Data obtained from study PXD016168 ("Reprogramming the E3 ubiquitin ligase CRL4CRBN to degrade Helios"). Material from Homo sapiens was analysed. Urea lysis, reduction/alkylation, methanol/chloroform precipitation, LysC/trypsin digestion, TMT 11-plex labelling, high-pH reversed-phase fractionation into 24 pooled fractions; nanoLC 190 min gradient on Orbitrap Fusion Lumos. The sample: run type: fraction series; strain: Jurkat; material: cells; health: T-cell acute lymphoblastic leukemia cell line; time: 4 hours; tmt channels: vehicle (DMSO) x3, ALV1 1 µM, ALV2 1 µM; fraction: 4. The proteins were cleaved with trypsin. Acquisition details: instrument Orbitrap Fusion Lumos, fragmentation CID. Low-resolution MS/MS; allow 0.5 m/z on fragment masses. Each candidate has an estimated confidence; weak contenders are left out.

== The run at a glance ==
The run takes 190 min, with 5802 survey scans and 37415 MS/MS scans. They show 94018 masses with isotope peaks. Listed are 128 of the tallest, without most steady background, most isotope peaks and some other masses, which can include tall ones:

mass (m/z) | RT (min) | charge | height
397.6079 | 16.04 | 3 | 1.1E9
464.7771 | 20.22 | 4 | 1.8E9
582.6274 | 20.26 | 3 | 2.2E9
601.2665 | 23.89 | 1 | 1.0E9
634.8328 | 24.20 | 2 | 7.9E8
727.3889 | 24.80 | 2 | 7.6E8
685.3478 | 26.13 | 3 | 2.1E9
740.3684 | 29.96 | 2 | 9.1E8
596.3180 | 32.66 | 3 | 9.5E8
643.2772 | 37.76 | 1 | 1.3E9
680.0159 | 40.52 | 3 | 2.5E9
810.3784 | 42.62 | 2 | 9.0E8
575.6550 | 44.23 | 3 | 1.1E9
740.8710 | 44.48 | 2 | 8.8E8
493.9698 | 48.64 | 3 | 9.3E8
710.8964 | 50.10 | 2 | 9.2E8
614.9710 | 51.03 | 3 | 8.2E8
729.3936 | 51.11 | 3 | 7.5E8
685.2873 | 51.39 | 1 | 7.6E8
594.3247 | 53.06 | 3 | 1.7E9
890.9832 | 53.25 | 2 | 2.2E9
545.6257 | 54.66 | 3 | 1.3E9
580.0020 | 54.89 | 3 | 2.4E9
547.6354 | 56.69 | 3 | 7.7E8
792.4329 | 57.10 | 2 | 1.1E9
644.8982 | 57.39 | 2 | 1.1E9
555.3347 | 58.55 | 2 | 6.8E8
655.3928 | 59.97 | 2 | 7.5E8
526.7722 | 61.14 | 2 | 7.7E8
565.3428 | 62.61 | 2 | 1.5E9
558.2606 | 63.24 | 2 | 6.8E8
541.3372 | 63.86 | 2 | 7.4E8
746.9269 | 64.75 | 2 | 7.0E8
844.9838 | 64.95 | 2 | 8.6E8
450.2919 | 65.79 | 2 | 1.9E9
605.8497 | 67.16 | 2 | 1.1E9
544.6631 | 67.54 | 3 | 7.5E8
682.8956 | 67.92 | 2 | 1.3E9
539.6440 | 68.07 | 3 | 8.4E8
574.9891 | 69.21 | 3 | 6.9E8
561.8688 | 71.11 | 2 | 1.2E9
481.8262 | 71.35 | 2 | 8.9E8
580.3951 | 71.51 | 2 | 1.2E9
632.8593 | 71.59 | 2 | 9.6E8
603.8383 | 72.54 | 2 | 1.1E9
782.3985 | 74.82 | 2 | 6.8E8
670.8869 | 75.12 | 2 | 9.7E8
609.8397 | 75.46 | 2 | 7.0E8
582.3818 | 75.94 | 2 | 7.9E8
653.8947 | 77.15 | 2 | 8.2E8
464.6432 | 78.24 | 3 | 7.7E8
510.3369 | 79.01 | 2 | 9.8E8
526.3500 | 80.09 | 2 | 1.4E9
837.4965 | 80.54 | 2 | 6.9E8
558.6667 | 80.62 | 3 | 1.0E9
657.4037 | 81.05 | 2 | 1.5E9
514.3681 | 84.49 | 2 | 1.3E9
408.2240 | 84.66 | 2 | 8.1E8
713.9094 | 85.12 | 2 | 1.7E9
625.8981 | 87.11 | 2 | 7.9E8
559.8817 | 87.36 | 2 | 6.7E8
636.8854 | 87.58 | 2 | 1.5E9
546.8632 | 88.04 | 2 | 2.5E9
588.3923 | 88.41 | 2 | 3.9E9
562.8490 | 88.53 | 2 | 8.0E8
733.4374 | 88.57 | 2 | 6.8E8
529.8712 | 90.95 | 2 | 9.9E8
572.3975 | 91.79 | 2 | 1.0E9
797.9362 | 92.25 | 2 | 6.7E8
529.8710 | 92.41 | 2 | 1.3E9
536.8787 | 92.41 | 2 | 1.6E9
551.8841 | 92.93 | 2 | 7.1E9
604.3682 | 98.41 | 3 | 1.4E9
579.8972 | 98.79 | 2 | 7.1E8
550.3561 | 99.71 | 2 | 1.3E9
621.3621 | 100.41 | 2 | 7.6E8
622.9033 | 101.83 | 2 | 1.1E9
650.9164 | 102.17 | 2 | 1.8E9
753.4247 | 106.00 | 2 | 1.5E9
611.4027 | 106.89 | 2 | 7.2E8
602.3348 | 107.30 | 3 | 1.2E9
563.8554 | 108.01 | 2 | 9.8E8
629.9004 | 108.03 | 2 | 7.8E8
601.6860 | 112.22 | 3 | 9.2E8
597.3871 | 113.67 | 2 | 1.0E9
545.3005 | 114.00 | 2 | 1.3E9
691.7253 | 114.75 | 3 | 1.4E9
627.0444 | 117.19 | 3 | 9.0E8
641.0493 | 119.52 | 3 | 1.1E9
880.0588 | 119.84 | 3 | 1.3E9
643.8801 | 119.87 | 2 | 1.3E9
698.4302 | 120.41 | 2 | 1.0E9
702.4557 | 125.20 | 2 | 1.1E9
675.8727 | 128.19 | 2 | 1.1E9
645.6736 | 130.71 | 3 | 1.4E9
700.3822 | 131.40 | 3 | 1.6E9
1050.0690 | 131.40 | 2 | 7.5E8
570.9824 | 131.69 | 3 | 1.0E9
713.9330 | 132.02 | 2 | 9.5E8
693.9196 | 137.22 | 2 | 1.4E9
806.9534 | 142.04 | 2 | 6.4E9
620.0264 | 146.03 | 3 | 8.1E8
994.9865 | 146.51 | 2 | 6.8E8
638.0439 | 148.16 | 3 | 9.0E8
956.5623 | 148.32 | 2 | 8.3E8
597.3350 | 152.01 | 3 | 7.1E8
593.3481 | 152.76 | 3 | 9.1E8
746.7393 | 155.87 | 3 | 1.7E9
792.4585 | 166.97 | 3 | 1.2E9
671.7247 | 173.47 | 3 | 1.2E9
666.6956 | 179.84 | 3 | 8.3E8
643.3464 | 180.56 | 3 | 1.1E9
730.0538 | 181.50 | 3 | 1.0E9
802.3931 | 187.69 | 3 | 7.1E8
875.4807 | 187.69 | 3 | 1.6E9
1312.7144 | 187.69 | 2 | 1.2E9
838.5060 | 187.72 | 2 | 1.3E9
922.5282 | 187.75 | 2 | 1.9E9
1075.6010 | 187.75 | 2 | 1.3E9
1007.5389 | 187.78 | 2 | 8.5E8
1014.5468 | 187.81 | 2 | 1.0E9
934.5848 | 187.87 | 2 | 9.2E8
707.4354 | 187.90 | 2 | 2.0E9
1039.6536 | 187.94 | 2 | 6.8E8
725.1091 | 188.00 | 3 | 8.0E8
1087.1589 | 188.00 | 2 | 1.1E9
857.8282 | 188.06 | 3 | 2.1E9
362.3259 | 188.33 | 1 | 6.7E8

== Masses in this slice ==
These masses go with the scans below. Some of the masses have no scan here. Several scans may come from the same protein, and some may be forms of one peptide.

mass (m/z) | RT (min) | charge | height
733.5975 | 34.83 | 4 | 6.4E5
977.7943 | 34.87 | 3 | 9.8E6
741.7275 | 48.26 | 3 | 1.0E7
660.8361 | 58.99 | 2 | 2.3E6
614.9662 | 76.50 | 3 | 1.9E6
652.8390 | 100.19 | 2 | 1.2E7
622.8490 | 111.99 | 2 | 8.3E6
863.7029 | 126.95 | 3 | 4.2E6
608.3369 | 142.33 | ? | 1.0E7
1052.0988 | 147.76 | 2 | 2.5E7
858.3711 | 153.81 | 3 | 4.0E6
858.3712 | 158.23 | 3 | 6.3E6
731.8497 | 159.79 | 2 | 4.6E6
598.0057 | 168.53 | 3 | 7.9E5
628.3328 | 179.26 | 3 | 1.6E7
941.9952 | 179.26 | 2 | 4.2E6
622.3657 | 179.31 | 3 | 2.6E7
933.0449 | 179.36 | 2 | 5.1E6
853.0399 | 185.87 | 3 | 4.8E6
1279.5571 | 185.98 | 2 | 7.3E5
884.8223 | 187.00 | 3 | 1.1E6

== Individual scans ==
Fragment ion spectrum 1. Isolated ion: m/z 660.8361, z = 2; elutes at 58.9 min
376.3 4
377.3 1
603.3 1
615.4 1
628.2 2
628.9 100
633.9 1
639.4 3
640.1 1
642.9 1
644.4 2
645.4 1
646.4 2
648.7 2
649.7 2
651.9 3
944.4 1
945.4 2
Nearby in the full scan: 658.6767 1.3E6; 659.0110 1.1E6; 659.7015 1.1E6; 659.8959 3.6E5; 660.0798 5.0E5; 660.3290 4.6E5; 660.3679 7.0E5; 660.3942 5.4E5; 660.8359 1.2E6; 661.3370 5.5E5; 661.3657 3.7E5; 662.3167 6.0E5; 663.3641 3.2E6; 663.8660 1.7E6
Match: [TMT6plex]-GILYC[Carbamidomethyl]YM[Oxidation]R
Confidence: about even
Ion assignments:
parent-H2O 2+: 651.9
y4-NH3: 628.2

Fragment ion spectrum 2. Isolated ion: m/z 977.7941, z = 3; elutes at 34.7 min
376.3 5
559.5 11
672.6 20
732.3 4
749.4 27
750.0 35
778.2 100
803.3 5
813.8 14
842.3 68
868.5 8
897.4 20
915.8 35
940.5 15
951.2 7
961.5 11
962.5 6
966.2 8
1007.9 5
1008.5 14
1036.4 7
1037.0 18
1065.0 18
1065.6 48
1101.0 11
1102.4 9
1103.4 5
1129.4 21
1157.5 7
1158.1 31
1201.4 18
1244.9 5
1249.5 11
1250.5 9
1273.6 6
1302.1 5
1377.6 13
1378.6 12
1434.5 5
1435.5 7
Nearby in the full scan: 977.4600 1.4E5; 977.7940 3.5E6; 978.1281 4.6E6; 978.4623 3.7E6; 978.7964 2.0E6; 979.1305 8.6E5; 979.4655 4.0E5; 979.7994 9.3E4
Match: [Acetyl]-AESGGSSGGAGGGGAFGAGPGPERPNSTADK[TMT6plex]
Confidence: almost certain
Ion assignments:
y13 2+: 778.2
y15 2+ or b11-H2O: 842.3
y16 2+: 915.8
y12 2+: 749.4
y23 2+: 1129.4
y29 3+: 897.4
y19 3+ or y10 2+: 672.6
y25 2+: 1201.4
y21 2+: 1065.0
y30 3+: 940.5
y14 2+: 813.8
y19 2+: 1008.5
b18: 1377.6
b18 13C: 1378.6
y22 2+: 1101.0
y8 2+: 559.5
y7: 961.5
b16: 1249.5
b15: 1102.4
b16 13C: 1250.5
y28 3+: 868.5
y20 2+: 1036.4
y17 2+: 951.2
y24 2+: 1157.5
y7 13C: 962.5
b10: 803.3
y28 2+: 1302.1
y26 2+: 1244.9
b15 13C: 1103.4
b19: 1434.5
y1: 376.3
b9: 732.3

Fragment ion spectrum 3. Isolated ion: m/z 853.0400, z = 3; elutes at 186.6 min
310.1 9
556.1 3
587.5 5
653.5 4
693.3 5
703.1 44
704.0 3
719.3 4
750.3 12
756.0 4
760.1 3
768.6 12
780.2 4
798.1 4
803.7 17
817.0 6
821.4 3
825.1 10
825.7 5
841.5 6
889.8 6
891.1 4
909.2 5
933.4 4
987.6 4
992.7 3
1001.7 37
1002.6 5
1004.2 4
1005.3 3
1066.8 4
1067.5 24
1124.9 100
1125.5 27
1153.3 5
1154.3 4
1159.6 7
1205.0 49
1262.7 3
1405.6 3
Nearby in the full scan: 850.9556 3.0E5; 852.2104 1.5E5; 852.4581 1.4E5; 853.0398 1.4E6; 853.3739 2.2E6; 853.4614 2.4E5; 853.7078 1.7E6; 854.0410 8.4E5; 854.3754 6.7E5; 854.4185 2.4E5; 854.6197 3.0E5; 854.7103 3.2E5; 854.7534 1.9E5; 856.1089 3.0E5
Match: [TMT6plex]-GWSTSENSLNVMLESHMDC[Carbamidomethyl]M
Confidence: highly likely
Ion assignments:
b18 2+: 1124.9
b19 2+: 1205.0
b11 2+: 703.1
b16 2+: 1001.7
b12 2+: 768.6
b13 2+: 825.1
y2: 310.1
y7: 909.2
y9: 1153.3
y5: 693.3
y6: 780.2
y7-H2O: 891.1
y8-H2O: 1004.2
y9 13C: 1154.3
y4: 556.1

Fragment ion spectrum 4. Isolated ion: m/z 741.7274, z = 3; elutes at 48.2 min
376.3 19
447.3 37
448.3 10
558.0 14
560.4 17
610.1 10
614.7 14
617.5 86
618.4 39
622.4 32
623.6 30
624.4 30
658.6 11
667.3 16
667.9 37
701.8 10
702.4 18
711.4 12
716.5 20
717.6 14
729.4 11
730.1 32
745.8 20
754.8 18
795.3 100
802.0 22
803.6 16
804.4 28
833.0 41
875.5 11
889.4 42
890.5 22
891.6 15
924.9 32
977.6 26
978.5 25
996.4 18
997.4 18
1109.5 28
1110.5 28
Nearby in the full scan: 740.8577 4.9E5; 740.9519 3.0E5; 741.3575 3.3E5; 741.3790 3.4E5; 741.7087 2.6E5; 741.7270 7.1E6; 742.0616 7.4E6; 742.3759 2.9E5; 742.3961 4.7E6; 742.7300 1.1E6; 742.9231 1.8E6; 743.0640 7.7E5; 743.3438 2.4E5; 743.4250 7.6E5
Match: [TMT6plex]-YNN[Deamidated]GSTELHSSSVGLAK[TMT6plex]
Confidence: more likely than not
Other possibilities: [TMT6plex]-YN[Deamidated]NGSTELHSSSVGLAK[TMT6plex] (less likely)
Too few site-determining ions to place the modification firmly.
Ion assignments (best match):
y4: 617.5
y4 13C: 618.4
y2: 447.3
b16 2+: 924.9
b3: 622.4
b9 2+: 623.6
b8: 1109.5
y8: 977.6
y7: 890.5
y5: 716.5
b12-NH3 2+ or b12-H2O 2+: 745.8
y1: 376.3
b7: 996.4
b12 2+: 754.8
y3: 560.4
y6: 803.6
b10 2+: 667.3
y7 13C: 891.6
y9 2+: 558.0
y12 2+: 729.4
y2 13C: 448.3

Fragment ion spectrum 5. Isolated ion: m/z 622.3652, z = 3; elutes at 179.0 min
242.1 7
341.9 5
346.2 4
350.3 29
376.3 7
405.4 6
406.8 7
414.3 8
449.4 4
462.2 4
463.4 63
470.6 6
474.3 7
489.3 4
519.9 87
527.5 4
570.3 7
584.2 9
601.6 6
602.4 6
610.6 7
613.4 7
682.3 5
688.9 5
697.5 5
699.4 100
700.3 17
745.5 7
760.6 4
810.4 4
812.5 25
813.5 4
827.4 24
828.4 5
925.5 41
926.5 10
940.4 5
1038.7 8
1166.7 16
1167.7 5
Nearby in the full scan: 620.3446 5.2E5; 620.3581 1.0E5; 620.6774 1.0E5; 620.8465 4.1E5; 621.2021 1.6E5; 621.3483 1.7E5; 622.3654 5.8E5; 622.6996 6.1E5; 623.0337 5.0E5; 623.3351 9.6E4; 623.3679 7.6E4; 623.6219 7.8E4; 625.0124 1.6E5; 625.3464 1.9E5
Match: [TMT6plex]-QLLLDILQPQQNGR
Confidence: almost certain
Ion assignments:
y6: 699.4
b7 2+: 519.9
b6 2+: 463.4
b6: 925.5
y6 2+: 350.3
b5: 812.5
y7: 827.4
y6 13C: 700.3
b8: 1166.7
b6 13C: 926.5
y7 2+: 414.3
b7: 1038.7
y4: 474.3
y13-H2O 2+: 745.5
y8: 940.4
b4: 697.5
y12-H2O 2+: 688.9
y7 13C: 828.4
b8 13C: 1167.7
y6-NH3: 682.3
y7-NH3: 810.4
y9 2+: 527.5
b5 13C: 813.5
y3: 346.2
b11 2+: 760.6

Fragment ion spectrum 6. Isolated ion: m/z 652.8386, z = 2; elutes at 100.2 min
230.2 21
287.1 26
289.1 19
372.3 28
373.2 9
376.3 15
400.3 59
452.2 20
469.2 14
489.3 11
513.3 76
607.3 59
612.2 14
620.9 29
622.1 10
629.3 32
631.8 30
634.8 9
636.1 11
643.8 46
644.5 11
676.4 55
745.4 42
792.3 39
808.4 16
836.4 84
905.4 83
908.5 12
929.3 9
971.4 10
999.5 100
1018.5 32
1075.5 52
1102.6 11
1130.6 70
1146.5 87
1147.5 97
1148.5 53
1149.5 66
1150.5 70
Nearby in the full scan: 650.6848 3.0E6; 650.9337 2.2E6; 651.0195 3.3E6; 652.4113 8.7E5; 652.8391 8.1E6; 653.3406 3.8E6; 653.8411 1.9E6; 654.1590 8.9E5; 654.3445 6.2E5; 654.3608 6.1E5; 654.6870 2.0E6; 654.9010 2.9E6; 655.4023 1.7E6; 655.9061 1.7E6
Match: [TMT6plex]-GILYC[Carbamidomethyl]YMR
Confidence: almost certain
Ion assignments:
b6: 999.5
b5: 836.4
y6: 905.4
b3: 513.3
b7: 1130.6
b2: 400.3
b4: 676.4
parent-H2O 2+: 643.8
y5: 792.3
y7: 1018.5
y4: 629.3
a2: 372.3
b1: 287.1
y3-NH3: 452.2
y2-NH3: 289.1
a5: 808.4
y4-NH3: 612.2
y3: 469.2
a7: 1102.6

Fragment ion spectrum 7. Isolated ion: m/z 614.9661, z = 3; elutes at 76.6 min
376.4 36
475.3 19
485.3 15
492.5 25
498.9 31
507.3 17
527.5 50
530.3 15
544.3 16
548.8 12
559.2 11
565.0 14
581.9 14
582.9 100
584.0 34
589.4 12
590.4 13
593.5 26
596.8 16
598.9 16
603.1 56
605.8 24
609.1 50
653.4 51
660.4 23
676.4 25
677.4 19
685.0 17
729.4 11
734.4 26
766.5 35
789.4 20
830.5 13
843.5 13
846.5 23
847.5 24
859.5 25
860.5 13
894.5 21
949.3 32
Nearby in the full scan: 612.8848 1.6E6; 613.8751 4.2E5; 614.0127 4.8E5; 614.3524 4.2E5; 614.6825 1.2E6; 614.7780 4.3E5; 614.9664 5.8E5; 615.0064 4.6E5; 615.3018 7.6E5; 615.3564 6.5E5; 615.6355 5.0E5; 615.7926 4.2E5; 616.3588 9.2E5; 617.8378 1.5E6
Match: [TMT6plex]-LYFLQC[Carbamidomethyl]ETC[Carbamidomethyl]HSR
Confidence: almost certain
Ion assignments:
b3: 653.4
parent-H2O 3+: 609.1
b4: 766.5
y7: 949.3
y5: 660.4
b5: 894.5
y6: 789.4
y7 2+: 475.3
y8-H2O 2+: 530.3
y4: 559.2

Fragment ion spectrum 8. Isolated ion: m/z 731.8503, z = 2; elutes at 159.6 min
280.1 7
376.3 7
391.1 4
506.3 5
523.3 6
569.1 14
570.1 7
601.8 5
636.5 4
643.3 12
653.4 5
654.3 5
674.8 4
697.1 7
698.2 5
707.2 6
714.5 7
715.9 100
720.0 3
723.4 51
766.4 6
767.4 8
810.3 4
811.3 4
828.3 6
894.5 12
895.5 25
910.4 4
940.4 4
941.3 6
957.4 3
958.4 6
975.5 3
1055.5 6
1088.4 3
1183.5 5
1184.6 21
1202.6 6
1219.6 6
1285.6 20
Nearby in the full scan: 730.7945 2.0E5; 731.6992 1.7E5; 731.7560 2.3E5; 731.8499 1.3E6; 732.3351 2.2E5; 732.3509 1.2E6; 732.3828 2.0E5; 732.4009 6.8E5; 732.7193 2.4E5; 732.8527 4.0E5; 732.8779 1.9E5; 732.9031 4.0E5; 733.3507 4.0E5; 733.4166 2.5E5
Relative to scan 7, the neutral mass is about 380.19 Da lighter. The peaks in common include that scan's b3, b4 and b5. Shifted by that mass: scan 7's y5 to 280.1 (y2 here), y7 to 569.1 (y4 here).
Match: [TMT6plex]-LYFLQC[Carbamidomethyl]ETC[Carbamidomethyl]
Confidence: almost certain
Ion assignments:
y4: 569.1
b5: 894.5
y5: 697.1
y2: 280.1
b4: 766.4
b2: 506.3
b7: 1183.5
b3: 653.4
y6: 810.3
y7-NH3: 940.4
y3-H2O: 391.1
y7: 957.4

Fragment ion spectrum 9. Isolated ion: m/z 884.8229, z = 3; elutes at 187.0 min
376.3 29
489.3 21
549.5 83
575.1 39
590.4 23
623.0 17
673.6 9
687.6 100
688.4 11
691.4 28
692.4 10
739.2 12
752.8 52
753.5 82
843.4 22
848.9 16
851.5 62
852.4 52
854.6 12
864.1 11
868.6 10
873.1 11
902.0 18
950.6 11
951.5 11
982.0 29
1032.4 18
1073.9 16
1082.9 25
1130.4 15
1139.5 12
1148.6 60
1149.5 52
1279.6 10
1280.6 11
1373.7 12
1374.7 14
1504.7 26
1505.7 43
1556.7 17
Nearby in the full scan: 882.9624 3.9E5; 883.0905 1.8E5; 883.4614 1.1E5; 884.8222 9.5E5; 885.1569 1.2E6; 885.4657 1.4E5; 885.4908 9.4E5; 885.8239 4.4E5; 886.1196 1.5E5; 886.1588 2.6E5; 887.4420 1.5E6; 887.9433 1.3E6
Match: [TMT6plex]-RIELIQDFEMPTVC[Carbamidomethyl]TTIK[TMT6plex]
Confidence: almost certain
Ion assignments:
b9 2+: 687.6
b7 2+: 549.5
y5: 851.5
y8: 1148.6
y8 13C: 1149.5
b10 2+: 752.8
y8 2+: 575.1
y1: 376.3
y4: 691.4
b10: 1504.7
b16 2+: 1082.9
y3: 590.4
b12-NH3 2+ or b12-H2O 2+: 843.4
y2: 489.3
b15 2+: 1032.4
b8 2+: 623.0
b9: 1373.7
b5: 854.6
b17 2+: 1139.5
y6: 950.6
y4 13C: 692.4
y9: 1279.6

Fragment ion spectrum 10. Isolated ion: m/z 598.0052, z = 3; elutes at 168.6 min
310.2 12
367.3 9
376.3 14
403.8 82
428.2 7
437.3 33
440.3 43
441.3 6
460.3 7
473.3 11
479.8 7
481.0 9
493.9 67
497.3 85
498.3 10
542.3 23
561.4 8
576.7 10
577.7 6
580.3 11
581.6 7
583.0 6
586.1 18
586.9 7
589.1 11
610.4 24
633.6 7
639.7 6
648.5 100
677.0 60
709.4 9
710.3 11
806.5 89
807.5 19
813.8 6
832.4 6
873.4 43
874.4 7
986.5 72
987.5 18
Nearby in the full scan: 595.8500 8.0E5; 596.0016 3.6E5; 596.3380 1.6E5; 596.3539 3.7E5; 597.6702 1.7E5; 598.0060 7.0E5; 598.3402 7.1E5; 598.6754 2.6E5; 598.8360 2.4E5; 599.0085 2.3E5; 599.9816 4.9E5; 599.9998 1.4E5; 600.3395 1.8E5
Match: [TMT6plex]-M[Oxidation]GIYYIPVLGPAPR
Confidence: almost certain
Ion assignments:
b9 2+: 648.5
y8: 806.5
y5: 497.3
y8 2+: 403.8
b6: 986.5
b6 2+: 493.9
b10 2+: 677.0
b5: 873.4
y4: 440.3
b5 2+: 437.3
y6: 610.4
b7 2+ or y10 2+: 542.3
y8 13C: 807.5
b6 13C: 987.5
b4: 710.3
y5 13C: 498.3
y7: 709.4
b5 13C: 874.4
y9 2+: 460.3
b8-H2O 2+: 583.0
y4 13C: 441.3

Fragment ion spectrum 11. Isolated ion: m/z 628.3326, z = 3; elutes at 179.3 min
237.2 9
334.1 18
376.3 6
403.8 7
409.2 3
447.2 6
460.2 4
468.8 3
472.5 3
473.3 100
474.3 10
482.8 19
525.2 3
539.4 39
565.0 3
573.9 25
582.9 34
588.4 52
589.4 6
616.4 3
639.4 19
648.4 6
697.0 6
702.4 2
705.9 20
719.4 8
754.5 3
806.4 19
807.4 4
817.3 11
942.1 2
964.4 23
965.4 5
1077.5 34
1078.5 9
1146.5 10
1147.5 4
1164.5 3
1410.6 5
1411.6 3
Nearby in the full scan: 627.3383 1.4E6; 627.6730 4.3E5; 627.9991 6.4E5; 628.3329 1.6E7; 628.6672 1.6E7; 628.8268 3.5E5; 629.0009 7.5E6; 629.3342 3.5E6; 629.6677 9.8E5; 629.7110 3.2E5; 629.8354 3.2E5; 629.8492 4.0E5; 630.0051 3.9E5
Match: [TMT6plex]-MNLNDFISMDPK[TMT6plex]
Confidence: almost certain
Ion assignments:
y2: 473.3
y3: 588.4
b7 2+: 539.4
b8 2+: 582.9
b7: 1077.5
b8-H2O 2+: 573.9
b6: 964.4
b10 2+: 705.9
y5: 806.4
b6 2+: 482.8
b9-H2O 2+ or y9-H2O 2+: 639.4
b5: 817.3
y2 13C: 474.3
b8-H2O: 1146.5
b7 13C: 1078.5
y2 2+: 237.2
y4: 719.4
y5 2+: 403.8
a2: 447.2
y1: 376.3
y3 13C: 589.4
b10-H2O 2+: 697.0
b6 13C: 965.4
b10: 1410.6
y6 2+: 460.2
y5 13C: 807.4
b8-H2O 13C: 1147.5
b10 13C: 1411.6
b11 2+: 754.5
b5 2+: 409.2
b4: 702.4

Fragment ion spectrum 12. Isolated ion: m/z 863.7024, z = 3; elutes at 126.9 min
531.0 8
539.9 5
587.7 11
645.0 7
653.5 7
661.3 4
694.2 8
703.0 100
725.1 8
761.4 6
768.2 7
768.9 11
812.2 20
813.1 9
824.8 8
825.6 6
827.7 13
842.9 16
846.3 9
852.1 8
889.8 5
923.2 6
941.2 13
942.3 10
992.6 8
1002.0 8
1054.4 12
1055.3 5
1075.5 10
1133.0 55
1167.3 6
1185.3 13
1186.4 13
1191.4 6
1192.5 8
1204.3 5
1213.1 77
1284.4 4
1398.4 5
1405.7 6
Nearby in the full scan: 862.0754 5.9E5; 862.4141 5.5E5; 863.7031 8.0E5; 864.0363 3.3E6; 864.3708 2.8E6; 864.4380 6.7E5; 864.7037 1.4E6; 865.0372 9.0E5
Compared with scan 3, this peptide measures about 31.99 Da heavier. The peaks in common include that scan's b11 2+, b13 2+ and b16 2+. Shifted by that mass: scan 3's y5 to 725.1, y6 to 812.2, y7 to 941.2, y9 to 1185.3.
Match: [TMT6plex]-GWSTSENSLNVMLESHM[Oxidation]DC[Carbamidomethyl]M[Oxidation]
Confidence: almost certain
Ion assignments:
b11 2+: 703.0
b18 2+: 1133.0
y6: 812.2
y7: 941.2
y9: 1185.3
y8: 1054.4
b17 2+: 1075.5
y7 13C: 942.3
y6 13C: 813.1
b16-H2O 2+: 992.6
y5: 725.1
b16 2+: 1002.0
b13 2+: 824.8
b10 2+: 653.5
y9-H2O: 1167.3
y7-H2O: 923.2
b9: 1191.4
y8 13C: 1055.3
y11: 1398.4
b4: 661.3
y10: 1284.4

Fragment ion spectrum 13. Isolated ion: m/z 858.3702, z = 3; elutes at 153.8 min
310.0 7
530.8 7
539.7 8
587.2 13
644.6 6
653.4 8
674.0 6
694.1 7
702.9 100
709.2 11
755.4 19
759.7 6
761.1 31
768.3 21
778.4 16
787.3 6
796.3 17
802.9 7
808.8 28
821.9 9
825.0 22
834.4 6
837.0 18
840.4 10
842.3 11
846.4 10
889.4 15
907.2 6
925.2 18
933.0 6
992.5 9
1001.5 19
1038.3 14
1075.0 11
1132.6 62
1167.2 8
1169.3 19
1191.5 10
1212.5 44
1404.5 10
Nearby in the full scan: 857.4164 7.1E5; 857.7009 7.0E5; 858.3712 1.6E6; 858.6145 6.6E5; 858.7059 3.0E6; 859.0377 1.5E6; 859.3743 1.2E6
Relative to scan 12, this peptide measures about 16.00 Da lighter. Recurring here: scan 12's b9, b10 2+, b11 2+, b13 2+, b17 2+ and b18 2+. Shifted by that mass: that scan's y5 to 709.2, y6 to 796.3, y7 to 925.2, y8 to 1038.3, y9 to 1169.3.
Match: [TMT6plex]-GWSTSENSLNVMLESHM[Oxidation]DC[Carbamidomethyl]M
Confidence: almost certain
Ion assignments:
b11 2+: 702.9
b18 2+: 1132.6
b19 2+: 1212.5
b13 2+: 825.0
b12 2+: 768.3
y9: 1169.3
b16 2+: 1001.5
y7: 925.2
y6: 796.3
b14 2+: 889.4
y8: 1038.3
b17 2+: 1075.0
y5: 709.2
b11: 1404.5
b9: 1191.5
b16-H2O 2+: 992.5
b8 2+: 539.7
b10 2+: 653.4
y2: 310.0
b11-H2O 2+: 694.1
b15 2+: 933.0
y7-H2O: 907.2

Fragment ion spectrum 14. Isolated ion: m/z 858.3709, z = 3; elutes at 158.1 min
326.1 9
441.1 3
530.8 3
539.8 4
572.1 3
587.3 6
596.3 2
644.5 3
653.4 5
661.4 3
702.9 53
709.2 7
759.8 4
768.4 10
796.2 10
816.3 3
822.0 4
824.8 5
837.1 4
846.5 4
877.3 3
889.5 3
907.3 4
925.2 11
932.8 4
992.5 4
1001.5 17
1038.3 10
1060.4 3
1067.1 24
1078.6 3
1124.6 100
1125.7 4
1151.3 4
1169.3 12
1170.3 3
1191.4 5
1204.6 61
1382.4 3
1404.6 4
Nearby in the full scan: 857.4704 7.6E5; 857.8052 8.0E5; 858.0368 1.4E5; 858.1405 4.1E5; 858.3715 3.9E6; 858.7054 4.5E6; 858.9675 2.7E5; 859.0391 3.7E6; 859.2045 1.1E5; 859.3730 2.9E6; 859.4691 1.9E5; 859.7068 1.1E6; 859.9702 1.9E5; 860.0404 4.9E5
The same precursor as scan 13, but 4 min later. A modification may sit on another residue here, which would move the fragments between the two sites. Recurring here: scan 13's b13 2+, b14 2+, b16 2+, y5, y6, y7, y8 and y9.
Match: [TMT6plex]-GWSTSENSLNVMLESHMDC[Carbamidomethyl]M[Oxidation]
Confidence: almost certain
Ion assignments:
b18 2+: 1124.6
b19 2+: 1204.6
b11 2+: 702.9
b17 2+: 1067.1
b16 2+: 1001.5
y9: 1169.3
y7: 925.2
y8: 1038.3
b12 2+: 768.4
y6: 796.2
y2: 326.1
y5: 709.2
b10 2+: 653.4
b13 2+: 824.8
b9: 1191.4
b11: 1404.6
b16-H2O 2+: 992.5
y9-H2O: 1151.3
y7-H2O: 907.3
b6: 877.3
y11: 1382.4
y3: 441.1
y9 13C: 1170.3
b8: 1078.6
y4: 572.1
b4: 661.4
b14 2+: 889.5
b8-H2O: 1060.4

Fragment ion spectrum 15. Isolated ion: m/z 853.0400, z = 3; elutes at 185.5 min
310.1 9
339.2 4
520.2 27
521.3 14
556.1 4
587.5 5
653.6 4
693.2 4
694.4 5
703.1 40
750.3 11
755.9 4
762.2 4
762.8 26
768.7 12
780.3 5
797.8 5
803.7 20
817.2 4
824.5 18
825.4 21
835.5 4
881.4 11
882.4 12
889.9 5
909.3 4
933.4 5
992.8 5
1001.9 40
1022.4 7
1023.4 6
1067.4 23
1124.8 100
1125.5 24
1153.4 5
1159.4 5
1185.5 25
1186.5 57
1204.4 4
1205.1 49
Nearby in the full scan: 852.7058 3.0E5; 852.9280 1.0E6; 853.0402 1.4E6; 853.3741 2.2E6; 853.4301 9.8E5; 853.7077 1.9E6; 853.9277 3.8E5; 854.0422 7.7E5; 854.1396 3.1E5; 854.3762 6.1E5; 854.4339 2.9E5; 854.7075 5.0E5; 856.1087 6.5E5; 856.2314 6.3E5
Same precursor as scan 3. The peaks in common include scan 3's b16 2+, b18 2+, y2, y4, y5, y6, y7 and y9.
Match: [TMT6plex]-GWSTSENSLNVMLESHMDC[Carbamidomethyl]M
Confidence: highly likely
Ion assignments:
b18 2+: 1124.8
b16 2+: 1001.9
b11 2+: 703.1
b17 2+: 1067.4
b12 2+: 768.7
y2: 310.1
y8: 1022.4
y6: 780.3
y9: 1153.4
y7: 909.3
y6-H2O: 762.2
y4: 556.1
b19 2+: 1204.4
y5: 693.2
b10 2+: 653.6

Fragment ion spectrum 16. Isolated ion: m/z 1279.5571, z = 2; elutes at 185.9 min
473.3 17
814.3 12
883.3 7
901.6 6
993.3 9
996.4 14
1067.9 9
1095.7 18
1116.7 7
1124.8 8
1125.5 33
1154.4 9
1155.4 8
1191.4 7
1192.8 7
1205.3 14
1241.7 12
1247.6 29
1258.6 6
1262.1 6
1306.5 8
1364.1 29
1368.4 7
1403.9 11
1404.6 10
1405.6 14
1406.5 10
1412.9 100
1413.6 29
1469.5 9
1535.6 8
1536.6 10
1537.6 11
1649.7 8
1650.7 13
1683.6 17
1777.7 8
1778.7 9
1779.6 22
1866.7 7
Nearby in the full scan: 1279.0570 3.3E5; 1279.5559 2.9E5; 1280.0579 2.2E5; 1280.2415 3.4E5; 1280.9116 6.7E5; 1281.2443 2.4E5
Match: [TMT6plex]-GWSTSENSLNVMLESHMDC[Carbamidomethyl]M as its M+1 isotope
Confidence: about even
Other possibilities: [TMT6plex]-GWSTSENSLN[Deamidated]VMLESHMDC[Carbamidomethyl]M (less likely); [TMT6plex]-GWSTSEN[Deamidated]SLNVMLESHMDC[Carbamidomethyl]M (less likely)
Either deamidation, or the instrument picked a heavier isotope.
Ion assignments (best match):
b2: 473.3
b11: 1404.6
b14 13C: 1778.7
b12: 1535.6
b18 2+: 1124.8
b14: 1777.7
b9: 1191.4

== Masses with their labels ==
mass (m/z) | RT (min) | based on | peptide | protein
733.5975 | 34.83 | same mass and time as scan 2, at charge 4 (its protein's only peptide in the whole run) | [Acetyl]-AESGGSSGGAGGGGAFGAGPGPERPNSTADK[TMT6plex] | KLHL26 (rests on one peptide)
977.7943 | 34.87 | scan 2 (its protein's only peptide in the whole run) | [Acetyl]-AESGGSSGGAGGGGAFGAGPGPERPNSTADK[TMT6plex] | KLHL26 (rests on one peptide)
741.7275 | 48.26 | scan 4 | [TMT6plex]-YNN[Deamidated]GSTELHSSSVGLAK[TMT6plex] (site uncertain) | PHKB
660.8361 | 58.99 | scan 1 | [TMT6plex]-GILYC[Carbamidomethyl]YM[Oxidation]R (uncertain) | PHKB, if the peptide is right
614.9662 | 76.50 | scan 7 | [TMT6plex]-LYFLQC[Carbamidomethyl]ETC[Carbamidomethyl]HSR | EIF2S2
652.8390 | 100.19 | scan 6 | [TMT6plex]-GILYC[Carbamidomethyl]YMR | PHKB
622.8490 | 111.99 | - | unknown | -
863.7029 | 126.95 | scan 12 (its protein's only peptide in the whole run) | [TMT6plex]-GWSTSENSLNVMLESHM[Oxidation]DC[Carbamidomethyl]M[Oxidation] | ASF1A (rests on one peptide)
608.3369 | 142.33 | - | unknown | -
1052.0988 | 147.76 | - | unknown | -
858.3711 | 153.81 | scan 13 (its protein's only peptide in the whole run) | [TMT6plex]-GWSTSENSLNVMLESHM[Oxidation]DC[Carbamidomethyl]M | ASF1A (rests on one peptide)
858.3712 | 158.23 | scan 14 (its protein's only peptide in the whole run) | [TMT6plex]-GWSTSENSLNVMLESHMDC[Carbamidomethyl]M[Oxidation] | ASF1A (rests on one peptide)
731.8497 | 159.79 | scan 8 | [TMT6plex]-LYFLQC[Carbamidomethyl]ETC[Carbamidomethyl] | EIF2S2
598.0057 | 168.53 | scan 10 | [TMT6plex]-M[Oxidation]GIYYIPVLGPAPR | NOL10
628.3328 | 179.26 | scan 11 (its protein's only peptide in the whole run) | [TMT6plex]-MNLNDFISMDPK[TMT6plex] | NTAQ1 (rests on one peptide)
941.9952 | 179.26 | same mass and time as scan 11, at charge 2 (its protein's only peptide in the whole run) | [TMT6plex]-MNLNDFISMDPK[TMT6plex] | NTAQ1 (rests on one peptide)
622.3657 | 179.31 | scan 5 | [TMT6plex]-QLLLDILQPQQNGR | PHKB
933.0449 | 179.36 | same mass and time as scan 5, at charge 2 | [TMT6plex]-QLLLDILQPQQNGR | PHKB
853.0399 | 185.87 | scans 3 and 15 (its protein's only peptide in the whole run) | [TMT6plex]-GWSTSENSLNVMLESHMDC[Carbamidomethyl]M | ASF1A (rests on one peptide)
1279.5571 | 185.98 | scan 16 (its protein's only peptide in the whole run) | [TMT6plex]-GWSTSENSLNVMLESHMDC[Carbamidomethyl]M as its M+1 isotope (uncertain) | ASF1A (rests on one peptide)
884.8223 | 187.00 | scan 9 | [TMT6plex]-RIELIQDFEMPTVC[Carbamidomethyl]TTIK[TMT6plex] | NOL10

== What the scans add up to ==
- Scans 4, 5 and 6: 3 peptides of Phosphorylase b kinase regulatory subunit beta (PHKB, Q93100). These scans cover residues 124-131, 227-243 and 909-922 of its 1093 residues. Scan 1 may belong here too.
- Scans 7 and 8: 2 peptides of Eukaryotic translation initiation factor 2 subunit 2 (EIF2S2, P20042). These scans cover residues 297-308 of its 333 residues.
- Scans 9 and 10: 2 peptides of Nucleolar protein 10 (NOL10, Q9BSC4). These scans cover residues 42-59 and 336-349 of its 688 residues.